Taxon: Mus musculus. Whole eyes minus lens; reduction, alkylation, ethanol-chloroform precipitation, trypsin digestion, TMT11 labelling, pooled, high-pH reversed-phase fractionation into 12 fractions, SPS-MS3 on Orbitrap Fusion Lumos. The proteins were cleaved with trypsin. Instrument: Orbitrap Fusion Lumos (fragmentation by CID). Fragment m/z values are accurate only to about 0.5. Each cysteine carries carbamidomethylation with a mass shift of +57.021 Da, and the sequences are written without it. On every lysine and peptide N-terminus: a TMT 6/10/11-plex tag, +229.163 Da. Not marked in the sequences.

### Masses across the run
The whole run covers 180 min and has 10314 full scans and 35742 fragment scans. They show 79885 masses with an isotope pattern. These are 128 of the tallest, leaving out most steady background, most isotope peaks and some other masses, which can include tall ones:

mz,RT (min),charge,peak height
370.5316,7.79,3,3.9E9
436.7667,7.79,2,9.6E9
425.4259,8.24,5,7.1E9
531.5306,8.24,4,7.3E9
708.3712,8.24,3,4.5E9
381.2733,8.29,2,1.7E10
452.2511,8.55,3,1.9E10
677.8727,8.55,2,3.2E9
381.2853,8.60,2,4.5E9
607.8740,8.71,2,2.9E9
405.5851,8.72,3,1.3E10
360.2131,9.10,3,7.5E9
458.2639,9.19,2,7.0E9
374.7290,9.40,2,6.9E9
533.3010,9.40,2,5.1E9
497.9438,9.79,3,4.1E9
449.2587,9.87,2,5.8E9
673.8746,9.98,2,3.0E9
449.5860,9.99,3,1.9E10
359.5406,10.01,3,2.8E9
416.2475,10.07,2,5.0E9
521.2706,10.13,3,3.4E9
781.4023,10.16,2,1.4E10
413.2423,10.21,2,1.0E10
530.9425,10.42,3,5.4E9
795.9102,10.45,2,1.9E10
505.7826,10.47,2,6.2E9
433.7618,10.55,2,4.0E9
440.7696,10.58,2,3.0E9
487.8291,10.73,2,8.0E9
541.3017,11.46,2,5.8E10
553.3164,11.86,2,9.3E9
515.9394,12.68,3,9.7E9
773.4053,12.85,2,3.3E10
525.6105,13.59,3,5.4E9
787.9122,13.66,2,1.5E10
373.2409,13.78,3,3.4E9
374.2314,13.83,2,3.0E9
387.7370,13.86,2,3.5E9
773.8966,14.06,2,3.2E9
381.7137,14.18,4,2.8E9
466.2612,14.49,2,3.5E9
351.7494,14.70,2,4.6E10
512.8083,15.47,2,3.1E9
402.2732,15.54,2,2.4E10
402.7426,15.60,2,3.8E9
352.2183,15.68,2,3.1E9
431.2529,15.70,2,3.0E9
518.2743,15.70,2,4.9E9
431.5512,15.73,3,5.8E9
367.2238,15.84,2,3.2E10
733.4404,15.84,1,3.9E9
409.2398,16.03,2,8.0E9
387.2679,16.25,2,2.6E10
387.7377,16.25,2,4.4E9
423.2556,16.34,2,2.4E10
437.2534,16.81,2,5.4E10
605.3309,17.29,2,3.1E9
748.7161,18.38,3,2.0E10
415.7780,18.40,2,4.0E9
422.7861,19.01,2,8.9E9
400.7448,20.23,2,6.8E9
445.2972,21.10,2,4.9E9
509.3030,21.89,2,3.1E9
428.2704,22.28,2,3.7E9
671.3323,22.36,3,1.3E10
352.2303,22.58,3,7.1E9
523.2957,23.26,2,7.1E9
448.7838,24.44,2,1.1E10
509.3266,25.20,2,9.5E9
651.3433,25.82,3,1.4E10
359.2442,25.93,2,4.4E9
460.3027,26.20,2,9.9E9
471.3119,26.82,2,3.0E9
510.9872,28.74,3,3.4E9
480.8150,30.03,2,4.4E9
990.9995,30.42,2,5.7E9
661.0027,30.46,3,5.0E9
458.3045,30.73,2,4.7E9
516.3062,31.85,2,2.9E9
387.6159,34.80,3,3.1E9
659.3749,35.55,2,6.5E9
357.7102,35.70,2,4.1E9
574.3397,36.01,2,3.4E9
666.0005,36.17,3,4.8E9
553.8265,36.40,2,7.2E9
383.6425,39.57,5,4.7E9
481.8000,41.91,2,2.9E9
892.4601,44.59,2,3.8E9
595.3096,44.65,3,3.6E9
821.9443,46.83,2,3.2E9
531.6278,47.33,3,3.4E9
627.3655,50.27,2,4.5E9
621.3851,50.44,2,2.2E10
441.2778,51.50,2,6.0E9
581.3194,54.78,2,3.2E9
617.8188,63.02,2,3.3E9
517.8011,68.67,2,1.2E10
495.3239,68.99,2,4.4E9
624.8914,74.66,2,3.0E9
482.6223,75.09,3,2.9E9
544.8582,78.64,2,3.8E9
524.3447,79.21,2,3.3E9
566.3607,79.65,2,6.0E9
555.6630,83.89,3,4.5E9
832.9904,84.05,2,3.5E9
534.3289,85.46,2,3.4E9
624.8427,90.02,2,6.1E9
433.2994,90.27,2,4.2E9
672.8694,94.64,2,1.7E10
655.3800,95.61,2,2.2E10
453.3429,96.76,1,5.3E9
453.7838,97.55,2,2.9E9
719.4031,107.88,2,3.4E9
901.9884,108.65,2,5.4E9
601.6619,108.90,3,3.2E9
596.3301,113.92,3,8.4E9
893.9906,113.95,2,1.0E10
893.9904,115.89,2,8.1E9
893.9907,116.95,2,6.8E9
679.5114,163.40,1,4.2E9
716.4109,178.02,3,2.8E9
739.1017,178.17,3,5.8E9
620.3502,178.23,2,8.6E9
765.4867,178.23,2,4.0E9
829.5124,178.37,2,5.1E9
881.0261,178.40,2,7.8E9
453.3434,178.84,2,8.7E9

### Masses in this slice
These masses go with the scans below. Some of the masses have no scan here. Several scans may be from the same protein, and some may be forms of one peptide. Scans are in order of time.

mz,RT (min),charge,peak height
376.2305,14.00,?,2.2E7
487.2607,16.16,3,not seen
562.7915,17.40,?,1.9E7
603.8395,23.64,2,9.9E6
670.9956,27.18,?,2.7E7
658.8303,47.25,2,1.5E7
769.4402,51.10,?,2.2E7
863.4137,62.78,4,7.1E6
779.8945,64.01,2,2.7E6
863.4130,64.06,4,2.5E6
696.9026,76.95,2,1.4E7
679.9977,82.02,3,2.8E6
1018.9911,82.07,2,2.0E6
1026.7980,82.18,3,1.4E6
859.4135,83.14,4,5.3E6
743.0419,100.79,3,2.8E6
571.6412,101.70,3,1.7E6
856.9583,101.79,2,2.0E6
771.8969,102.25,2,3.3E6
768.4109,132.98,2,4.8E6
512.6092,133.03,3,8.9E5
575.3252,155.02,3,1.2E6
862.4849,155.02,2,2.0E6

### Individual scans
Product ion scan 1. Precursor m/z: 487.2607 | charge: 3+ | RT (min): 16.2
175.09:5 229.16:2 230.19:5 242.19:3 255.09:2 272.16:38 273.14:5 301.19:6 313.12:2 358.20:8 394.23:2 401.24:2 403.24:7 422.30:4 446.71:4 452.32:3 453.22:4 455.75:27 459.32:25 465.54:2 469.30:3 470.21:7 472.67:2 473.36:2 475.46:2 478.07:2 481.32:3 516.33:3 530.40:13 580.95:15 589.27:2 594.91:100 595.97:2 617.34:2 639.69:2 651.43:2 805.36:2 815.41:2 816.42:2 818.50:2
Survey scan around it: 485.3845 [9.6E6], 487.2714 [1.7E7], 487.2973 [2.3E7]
Fragment matches:
b9(2+): 594.91
y2: 272.16
y4 or b8(2+): 530.40
a1 or b5(2+): 358.20
y1: 175.09
b6(2+): 422.30
y2-NH3: 255.09
y5: 617.34
Putative IDs:
1. RLGTGESEEPR [confident]
From: 182 kDa tankyrase-1-binding protein (Tnks1bp1, P58871)

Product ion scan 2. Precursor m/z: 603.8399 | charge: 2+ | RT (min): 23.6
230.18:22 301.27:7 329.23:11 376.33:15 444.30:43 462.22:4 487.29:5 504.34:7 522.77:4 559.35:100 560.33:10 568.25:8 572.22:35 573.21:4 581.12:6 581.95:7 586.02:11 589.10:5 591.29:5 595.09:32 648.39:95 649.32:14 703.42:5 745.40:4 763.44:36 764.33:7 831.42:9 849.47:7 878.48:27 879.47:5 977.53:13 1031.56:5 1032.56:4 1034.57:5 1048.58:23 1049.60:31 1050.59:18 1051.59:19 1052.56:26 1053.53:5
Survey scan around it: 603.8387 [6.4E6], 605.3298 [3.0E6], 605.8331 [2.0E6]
Fragment matches:
b3: 559.35
y4: 648.39
b2: 444.30
y5: 763.44
parent-H2O(2+): 595.09
y6: 878.48
y1: 376.33
y4 M+1: 649.32
b1: 329.23
b3 M+1: 560.33
b6: 831.42
a1: 301.27
y2: 504.34
y5 M+1: 764.33
y6 M+1: 879.47
y3: 591.29
b5: 703.42
y2-NH3: 487.29
y5-H2O: 745.40
Putative IDs:
1. VDDGSQK [confident]
From: WASH complex subunit 4 (Washc4, Q3UMB9)

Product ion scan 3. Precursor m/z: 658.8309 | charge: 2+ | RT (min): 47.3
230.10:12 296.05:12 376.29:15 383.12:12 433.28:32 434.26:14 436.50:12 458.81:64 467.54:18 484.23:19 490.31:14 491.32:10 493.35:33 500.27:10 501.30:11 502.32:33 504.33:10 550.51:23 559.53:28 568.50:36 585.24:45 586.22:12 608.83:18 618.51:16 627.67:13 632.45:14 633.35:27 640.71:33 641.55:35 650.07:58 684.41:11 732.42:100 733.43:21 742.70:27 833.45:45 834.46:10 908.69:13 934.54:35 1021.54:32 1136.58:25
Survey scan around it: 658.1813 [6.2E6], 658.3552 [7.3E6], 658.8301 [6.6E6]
Fragment matches:
b6: 732.42
parent-H2O(2+): 650.07
y5: 585.24
b7: 833.45
b8: 934.54
b9: 1021.54
b5: 633.35
b6 M+1: 733.43
y4: 484.23
a2: 376.29
y3: 383.12
y5 M+1: 586.22
y2: 296.05
y6: 684.41
b7 M+1: 834.46
Putative IDs:
1. SSTGAVTTSNY [confident]
From: Anti-human Langerin 2G3 lambda chain (G0YP42)

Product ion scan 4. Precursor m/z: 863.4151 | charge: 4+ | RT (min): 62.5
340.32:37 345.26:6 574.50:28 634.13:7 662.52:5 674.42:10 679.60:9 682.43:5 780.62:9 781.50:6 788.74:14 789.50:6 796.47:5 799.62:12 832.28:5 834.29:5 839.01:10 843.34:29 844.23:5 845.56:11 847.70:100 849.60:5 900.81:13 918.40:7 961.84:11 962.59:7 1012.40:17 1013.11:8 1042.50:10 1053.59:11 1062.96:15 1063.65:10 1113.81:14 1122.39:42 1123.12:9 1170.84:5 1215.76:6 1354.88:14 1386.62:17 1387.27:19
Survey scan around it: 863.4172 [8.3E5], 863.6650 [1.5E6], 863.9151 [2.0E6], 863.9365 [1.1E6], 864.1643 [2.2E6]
Fragment matches:
y3(2+): 340.32
y14(3+): 574.50
y17(2+): 1012.40
b26(2+): 1386.62
y18(2+): 1062.96
y19(2+): 1113.81
b14-H2O(2+): 799.62
y16(2+): 961.84
y3: 679.60
y15(2+): 918.40
b5: 796.47
y20(2+): 1170.84
b4: 682.43
y3-NH3: 662.52
Putative IDs:
1. M(+15.99)TGFNSGGNNTTTSN(+0.98)GSPSSNSGRPDFRK [probable]
From: Keratin, type I cytoskeletal 13 (Krt13, P08730) (or a close relative)

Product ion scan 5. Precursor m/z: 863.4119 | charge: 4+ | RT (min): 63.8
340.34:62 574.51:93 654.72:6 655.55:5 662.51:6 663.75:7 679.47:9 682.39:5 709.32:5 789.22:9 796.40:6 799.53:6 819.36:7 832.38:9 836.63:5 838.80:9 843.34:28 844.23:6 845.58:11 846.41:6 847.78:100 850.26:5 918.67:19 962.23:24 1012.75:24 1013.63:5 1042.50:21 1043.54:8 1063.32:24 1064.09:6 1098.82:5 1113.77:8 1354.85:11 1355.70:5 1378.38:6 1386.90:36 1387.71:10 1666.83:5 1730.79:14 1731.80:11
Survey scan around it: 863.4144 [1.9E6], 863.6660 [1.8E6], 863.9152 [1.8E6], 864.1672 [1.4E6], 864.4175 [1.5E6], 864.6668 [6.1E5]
The same precursor as scan 4. Recurring here: scan 4's y3, y3(2+), y14(3+), y15(2+), y16(2+), y17(2+), y18(2+) and y19(2+).
Fragment matches:
y14(3+): 574.51
y3(2+): 340.34
b26(2+): 1386.90
y18(2+): 1063.32
y16(2+): 962.23
y17(2+): 1012.75
y15(2+): 918.67
b15: 1730.79
b15 M+1: 1731.80
y12(2+): 789.22
y3: 679.47
y13(2+) or y22-NH3(3+): 832.38
y19(2+): 1113.77
b11(2+): 663.75
b14-H2O(2+): 799.53
y3-NH3: 662.51
b5: 796.40
b4: 682.39
y18(3+): 709.32
Putative IDs:
1. M(+15.99)TGFNSGGNNTTTSN(+0.98)GSPSSNSGRPDFRK [likely]
From: Keratin, type I cytoskeletal 13 (Krt13, P08730) (or a close relative), if the peptide is right

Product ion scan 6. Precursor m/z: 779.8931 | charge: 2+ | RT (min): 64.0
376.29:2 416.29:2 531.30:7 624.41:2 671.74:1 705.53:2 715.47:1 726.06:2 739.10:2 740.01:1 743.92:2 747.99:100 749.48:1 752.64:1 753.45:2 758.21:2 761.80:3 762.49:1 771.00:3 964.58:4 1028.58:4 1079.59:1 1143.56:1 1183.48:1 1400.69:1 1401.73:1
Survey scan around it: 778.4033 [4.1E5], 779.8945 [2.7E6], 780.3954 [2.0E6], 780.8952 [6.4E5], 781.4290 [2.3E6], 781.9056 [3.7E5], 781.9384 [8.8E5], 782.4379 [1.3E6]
Fragment matches:
b3: 531.30
y6: 1028.58
parent-H2O(2+): 771.00
b2: 416.29
y3: 624.41
y1: 376.29
b8: 1183.48
Putative IDs:
1. ADDM(+15.99)QEFTK [likely]
From: S-adenosylhomocysteine hydrolase-like protein 1 (Ahcyl1, Q80SW1), if the peptide is right

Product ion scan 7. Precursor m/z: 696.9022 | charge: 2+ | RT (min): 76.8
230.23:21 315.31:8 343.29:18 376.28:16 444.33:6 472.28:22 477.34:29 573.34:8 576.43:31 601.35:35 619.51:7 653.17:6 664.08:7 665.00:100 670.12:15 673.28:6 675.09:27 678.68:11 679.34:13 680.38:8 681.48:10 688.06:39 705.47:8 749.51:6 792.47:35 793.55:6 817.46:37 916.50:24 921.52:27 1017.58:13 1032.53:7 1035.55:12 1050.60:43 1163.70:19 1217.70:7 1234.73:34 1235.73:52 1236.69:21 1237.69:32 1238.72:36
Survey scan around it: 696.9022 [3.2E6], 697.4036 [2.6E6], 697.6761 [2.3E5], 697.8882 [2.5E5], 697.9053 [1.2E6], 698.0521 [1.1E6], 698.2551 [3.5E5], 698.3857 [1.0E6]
Fragment matches:
y7: 1050.60
parent-H2O(2+): 688.06
b5: 817.46
y5: 792.47
b3: 601.35
y3: 576.43
y2: 477.34
y6: 921.52
b6: 916.50
b2: 472.28
b1: 343.29
y1: 376.28
b7: 1017.58
a3: 573.34
a1: 315.31
y4: 705.47
y7-H2O: 1032.53
a2: 444.33
y5 M+1: 793.55
Putative IDs:
1. LEESEVTK [confident]
From: Protein piccolo (Pclo, Q9QYX7)

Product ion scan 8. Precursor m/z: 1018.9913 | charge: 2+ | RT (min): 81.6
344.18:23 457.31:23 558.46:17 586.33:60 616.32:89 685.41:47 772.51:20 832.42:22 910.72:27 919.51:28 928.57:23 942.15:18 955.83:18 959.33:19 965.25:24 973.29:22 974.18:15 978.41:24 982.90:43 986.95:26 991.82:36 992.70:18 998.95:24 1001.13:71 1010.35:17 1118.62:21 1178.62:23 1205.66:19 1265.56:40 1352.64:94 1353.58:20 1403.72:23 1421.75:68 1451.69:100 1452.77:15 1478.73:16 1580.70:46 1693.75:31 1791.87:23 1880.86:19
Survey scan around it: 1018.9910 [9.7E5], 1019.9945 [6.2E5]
Fragment matches:
y14: 1451.69
y13: 1352.64
y6: 616.32
b11: 1421.75
b3: 586.33
b4: 685.41
y15: 1580.70
y12: 1265.56
y16: 1693.75
y9: 919.51
b15: 1791.87
b1: 344.18
b2: 457.31
y11: 1178.62
b11-H2O: 1403.72
y8: 832.42
b8: 1118.62
b5: 772.51
y13 M+1: 1353.58
b9: 1205.66
a3: 558.46
b12: 1478.73
y14 M+1: 1452.77
Putative IDs:
1. NLEVSSCVSSEGPSEAR [confident]
From: 182 kDa tankyrase-1-binding protein (Tnks1bp1, P58871)

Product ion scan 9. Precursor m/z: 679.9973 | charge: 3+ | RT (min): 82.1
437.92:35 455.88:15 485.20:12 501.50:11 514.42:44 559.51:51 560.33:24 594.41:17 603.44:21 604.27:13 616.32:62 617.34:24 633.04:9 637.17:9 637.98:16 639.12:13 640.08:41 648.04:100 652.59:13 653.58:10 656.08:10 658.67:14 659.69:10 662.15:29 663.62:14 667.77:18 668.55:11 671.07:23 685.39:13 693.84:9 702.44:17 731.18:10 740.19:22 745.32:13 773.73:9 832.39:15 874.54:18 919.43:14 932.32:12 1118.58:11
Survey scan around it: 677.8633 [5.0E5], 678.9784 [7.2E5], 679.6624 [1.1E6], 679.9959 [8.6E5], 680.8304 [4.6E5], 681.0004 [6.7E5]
Fragment matches:
y6: 616.32
b8(2+) or y5: 559.51
y6 M+1: 617.34
b12(2+): 740.19
b9(2+): 603.44
b9-H2O(2+): 594.41
b11-H2O(2+): 702.44
b10-H2O(2+): 637.98
y8: 832.39
y9: 919.43
b4: 685.39
y7: 745.32
b8: 1118.58
Putative IDs:
1. NLEVSSCVSSEGPSEAR selected as M+1 [probable]
From: 182 kDa tankyrase-1-binding protein (Tnks1bp1, P58871)

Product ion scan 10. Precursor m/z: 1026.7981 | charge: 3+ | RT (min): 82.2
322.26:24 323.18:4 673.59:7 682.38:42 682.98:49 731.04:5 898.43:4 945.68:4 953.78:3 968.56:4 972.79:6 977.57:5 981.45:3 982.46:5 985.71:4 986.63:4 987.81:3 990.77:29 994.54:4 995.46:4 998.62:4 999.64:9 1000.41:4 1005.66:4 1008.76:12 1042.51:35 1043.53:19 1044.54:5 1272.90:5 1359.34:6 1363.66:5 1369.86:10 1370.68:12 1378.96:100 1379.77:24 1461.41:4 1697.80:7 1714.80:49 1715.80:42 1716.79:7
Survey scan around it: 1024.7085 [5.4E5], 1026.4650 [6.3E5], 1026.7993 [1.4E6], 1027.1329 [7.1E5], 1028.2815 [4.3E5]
Fragment matches:
b26(2+): 1378.96
b15: 1714.80
b15 M+1: 1715.80
y13(2+): 682.38
y2: 322.26
b26-H2O(2+): 1369.86
b15-NH3: 1697.80
y27(2+): 1359.34
b24(2+): 1272.90
y13: 1363.66
y14-H2O(2+): 731.04
b8: 981.45
Putative IDs:
1. MTGFNSGGNNTTTSN(+0.98)GSPSSNSGRPDFR selected as M+1 [possible]
From: Keratin, type I cytoskeletal 13 (Krt13, P08730) (or a close relative), if the peptide is right

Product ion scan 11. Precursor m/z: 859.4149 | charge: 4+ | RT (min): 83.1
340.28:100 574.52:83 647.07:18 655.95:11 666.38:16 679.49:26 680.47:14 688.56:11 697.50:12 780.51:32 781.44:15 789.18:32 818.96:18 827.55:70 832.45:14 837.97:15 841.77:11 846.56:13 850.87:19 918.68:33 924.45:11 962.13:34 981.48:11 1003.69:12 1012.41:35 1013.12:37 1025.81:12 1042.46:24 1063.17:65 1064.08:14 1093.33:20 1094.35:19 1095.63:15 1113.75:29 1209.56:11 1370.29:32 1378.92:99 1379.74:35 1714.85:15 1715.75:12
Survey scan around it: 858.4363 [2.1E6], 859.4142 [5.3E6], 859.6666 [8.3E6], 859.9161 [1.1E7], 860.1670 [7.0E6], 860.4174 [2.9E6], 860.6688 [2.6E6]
Relative to scan 4, the neutral mass is about 16.00 Da lighter. Recurring here: that scan's y3, y3(2+), y14(3+), y15(2+), y16(2+), y17(2+) and y18(2+). Moved by the same mass, divided by the ion's charge: that scan's b4 to 666.38, b5 to 780.51, b26(2+) to 1378.92.
Fragment matches:
y3(2+): 340.28
b26(2+): 1378.92
y14(3+): 574.52
y18(2+): 1063.17
y17(2+): 1012.41
y16(2+): 962.13
y15(2+): 918.68
b5: 780.51
y12(2+): 789.18
y19(2+) or b21-H2O(2+): 1113.75
y3: 679.49
y21(3+): 818.96
b4: 666.38
b9: 1095.63
b5 M+1: 781.44
b15: 1714.85
y22(3+): 837.97
y3 M+1: 680.47
y28(3+): 1025.81
y17-H2O(2+): 1003.69
b15 M+1: 1715.75
b7: 924.45
b11(2+): 655.95
b8: 981.48
b10: 1209.56
Putative IDs:
1. MTGFNSGGNNTTTSN(+0.98)GSPSSNSGRPDFRK [likely]
2. MTGFNSGGNNTTTSNGSPSSN(+0.98)SGRPDFRK [unlikely]
The fragments leave the site open.
From: Keratin, type I cytoskeletal 13 (Krt13, P08730) (or a close relative)

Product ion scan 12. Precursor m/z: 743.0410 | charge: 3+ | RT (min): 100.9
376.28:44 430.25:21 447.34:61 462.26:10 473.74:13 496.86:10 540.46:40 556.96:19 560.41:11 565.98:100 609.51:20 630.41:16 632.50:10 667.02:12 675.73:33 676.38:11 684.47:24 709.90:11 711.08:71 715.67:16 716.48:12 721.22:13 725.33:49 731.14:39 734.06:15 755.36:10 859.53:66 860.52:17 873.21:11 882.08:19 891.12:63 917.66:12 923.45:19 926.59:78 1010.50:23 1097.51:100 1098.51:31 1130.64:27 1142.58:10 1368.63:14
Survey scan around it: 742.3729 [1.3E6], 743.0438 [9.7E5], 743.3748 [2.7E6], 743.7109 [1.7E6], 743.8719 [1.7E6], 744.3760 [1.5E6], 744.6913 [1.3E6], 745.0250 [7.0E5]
Fragment matches:
y9(2+): 565.98
b8: 1097.51
b16(2+): 926.59
y6: 859.53
b15(2+): 891.12
y2: 447.34
y1: 376.28
b8-H2O(2+): 540.46
b11-H2O(2+): 675.73
b8 M+1: 1098.51
y9: 1130.64
b7: 1010.50
y6(2+) or y2-NH3: 430.25
y10(2+): 609.51
b15-H2O(2+): 882.08
y9-H2O(2+): 556.96
b6: 923.45
y6 M+1: 860.52
b11: 1368.63
y7(2+): 473.74
b16-H2O(2+): 917.66
y3: 560.41
b6(2+): 462.26
b10-H2O(2+): 632.50
Putative IDs:
1. DSFSQESSPSSPSDLAK [confident]
From: Protein piccolo (Pclo, Q9QYX7)

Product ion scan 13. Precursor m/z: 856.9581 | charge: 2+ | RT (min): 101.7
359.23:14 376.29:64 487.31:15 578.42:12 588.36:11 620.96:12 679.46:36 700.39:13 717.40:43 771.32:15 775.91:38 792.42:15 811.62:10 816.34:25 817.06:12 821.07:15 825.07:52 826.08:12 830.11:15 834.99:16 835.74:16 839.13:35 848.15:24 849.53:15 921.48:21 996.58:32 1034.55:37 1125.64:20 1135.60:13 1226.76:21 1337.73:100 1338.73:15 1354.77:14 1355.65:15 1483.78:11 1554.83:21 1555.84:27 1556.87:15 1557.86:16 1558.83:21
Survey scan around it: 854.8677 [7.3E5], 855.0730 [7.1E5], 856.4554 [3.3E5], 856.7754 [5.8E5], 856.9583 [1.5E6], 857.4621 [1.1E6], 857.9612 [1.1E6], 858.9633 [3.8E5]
Fragment matches:
b10: 1337.73
y1: 376.29
b4: 717.40
b7: 1034.55
y4: 679.46
y7: 996.58
parent-H2O(2+): 848.15
b6: 921.48
y9: 1226.76
y8: 1125.64
b2: 487.31
b10 M+1: 1338.73
y5: 792.42
y10 M+1: 1355.65
y6: 849.53
y10: 1354.77
b1: 359.23
b4-NH3: 700.39
b8: 1135.60
y3: 578.42
b3: 588.36
Putative IDs:
1. EQTEFGITSDK [confident]
From: Inhibitor of nuclear factor kappa-B kinase subunit beta (Ikbkb, O88351)

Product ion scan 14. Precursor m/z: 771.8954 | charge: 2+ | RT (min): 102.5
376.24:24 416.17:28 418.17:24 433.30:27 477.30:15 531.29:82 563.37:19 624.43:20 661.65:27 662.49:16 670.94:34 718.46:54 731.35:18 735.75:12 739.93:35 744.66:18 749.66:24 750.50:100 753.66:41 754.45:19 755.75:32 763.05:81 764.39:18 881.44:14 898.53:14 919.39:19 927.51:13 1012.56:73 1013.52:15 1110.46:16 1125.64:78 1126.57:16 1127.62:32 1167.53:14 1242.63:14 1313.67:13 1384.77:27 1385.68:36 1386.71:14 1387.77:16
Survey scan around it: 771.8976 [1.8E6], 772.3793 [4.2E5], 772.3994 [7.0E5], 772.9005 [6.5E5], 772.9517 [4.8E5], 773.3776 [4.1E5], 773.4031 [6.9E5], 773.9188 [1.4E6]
Fragment matches:
b3: 531.29
parent-H2O(2+): 763.05
y6: 1012.56
y4: 753.66
y7: 1127.62
b2: 416.17
y1: 376.24
y3: 624.43
b6: 919.39
y7-NH3: 1110.46
y6 M+1: 1013.52
y2: 477.30
y5: 881.44
y8: 1242.63
b8: 1167.53
Putative IDs:
1. ADDMQEFTK [confident]
From: S-adenosylhomocysteine hydrolase-like protein 1 (Ahcyl1, Q80SW1)

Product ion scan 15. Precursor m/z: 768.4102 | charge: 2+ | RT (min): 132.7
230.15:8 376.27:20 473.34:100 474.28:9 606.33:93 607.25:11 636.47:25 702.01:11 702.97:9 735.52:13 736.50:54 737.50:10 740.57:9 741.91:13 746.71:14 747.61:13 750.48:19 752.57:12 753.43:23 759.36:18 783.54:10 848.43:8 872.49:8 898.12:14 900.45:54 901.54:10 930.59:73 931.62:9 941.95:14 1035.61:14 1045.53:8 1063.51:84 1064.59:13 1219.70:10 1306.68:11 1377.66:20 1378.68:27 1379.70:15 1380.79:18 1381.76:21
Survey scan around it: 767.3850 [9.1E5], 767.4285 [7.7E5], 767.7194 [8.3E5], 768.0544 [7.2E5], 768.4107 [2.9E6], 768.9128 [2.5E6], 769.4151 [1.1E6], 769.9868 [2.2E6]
Fragment matches:
y2: 473.34
b4: 606.33
b7: 1063.51
y5: 930.59
b6: 900.45
y3: 636.47
b5: 753.43
y1 or a2: 376.27
parent-H2O(2+): 759.36
b7 M+1: 1064.59
b4 M+1: 607.25
b6 M+1: 901.54
y4: 783.54
y8: 1219.70
y2 M+1: 474.28
y5 M+1: 931.62
a6: 872.49
Putative IDs:
1. SSSDFFYPK [confident]
From: Actin-binding LIM protein 1 (Ablim1, Q8K4G5)

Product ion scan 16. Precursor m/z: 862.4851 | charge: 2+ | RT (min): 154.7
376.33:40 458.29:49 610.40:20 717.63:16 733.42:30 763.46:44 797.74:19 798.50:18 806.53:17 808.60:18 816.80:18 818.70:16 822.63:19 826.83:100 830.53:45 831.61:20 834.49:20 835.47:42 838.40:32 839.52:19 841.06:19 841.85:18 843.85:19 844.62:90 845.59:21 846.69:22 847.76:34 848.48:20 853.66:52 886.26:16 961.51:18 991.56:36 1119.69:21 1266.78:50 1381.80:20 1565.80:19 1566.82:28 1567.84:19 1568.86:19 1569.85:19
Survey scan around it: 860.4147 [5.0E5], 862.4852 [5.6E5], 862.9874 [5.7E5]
Fragment matches:
b6-H2O: 844.62
parent-H2O(2+): 853.66
y10: 1266.78
b2: 458.29
b5: 763.46
y1: 376.33
b7: 991.56
y5: 733.42
b6-H2O M+1: 845.59
y9: 1119.69
y11: 1381.80
a6: 834.49
y7: 961.51
Putative IDs:
1. LDFSAVENGSVK [confident]
From: Serine/threonine-protein kinase VRK1 (Vrk1, Q80X41)

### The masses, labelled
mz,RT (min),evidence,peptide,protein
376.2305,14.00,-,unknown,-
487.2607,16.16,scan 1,RLGTGESEEPR,Tnks1bp1
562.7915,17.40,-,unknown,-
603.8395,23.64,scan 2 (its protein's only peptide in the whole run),VDDGSQK,Washc4 (rests on one peptide)
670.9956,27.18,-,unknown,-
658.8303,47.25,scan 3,SSTGAVTTSNY,Anti-human Langerin 2G3 lambda chain (G0YP42)
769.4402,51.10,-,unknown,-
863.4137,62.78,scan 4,M(+15.99)TGFNSGGNNTTTSN(+0.98)GSPSSNSGRPDFRK,Krt13 (or a close relative)
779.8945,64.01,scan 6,ADDM(+15.99)QEFTK (uncertain),"Ahcyl1, if the peptide is right"
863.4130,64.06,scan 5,M(+15.99)TGFNSGGNNTTTSN(+0.98)GSPSSNSGRPDFRK (uncertain),"Krt13 (or a close relative), if the peptide is right"
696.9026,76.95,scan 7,LEESEVTK,Pclo
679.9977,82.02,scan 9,NLEVSSCVSSEGPSEAR selected as M+1,Tnks1bp1
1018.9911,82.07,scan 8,NLEVSSCVSSEGPSEAR,Tnks1bp1
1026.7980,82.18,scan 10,MTGFNSGGNNTTTSN(+0.98)GSPSSNSGRPDFR selected as M+1 (uncertain),"Krt13 (or a close relative), if the peptide is right"
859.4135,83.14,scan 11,MTGFNSGGNNTTTSN(+0.98)GSPSSNSGRPDFRK (site uncertain),Krt13 (or a close relative)
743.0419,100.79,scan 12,DSFSQESSPSSPSDLAK,Pclo
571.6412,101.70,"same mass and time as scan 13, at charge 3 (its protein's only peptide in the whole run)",EQTEFGITSDK,Ikbkb (rests on one peptide)
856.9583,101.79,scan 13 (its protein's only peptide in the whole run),EQTEFGITSDK,Ikbkb (rests on one peptide)
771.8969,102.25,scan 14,ADDMQEFTK,Ahcyl1
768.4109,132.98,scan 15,SSSDFFYPK,Ablim1
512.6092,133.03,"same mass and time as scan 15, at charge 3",SSSDFFYPK,Ablim1
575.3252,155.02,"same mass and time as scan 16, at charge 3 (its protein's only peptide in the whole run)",LDFSAVENGSVK,Vrk1 (rests on one peptide)
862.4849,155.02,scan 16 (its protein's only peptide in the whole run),LDFSAVENGSVK,Vrk1 (rests on one peptide)

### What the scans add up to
- Scans 1, 8 and 9: 2 peptides of 182 kDa tankyrase-1-binding protein (Tnks1bp1, P58871). These scans cover residues 1162-1178 and 1201-1211 of its 1720 residues.
- Scans 7 and 12: 2 peptides of Protein piccolo (Pclo, Q9QYX7). These scans cover residues 1130-1137 and 1331-1347 of its 5068 residues.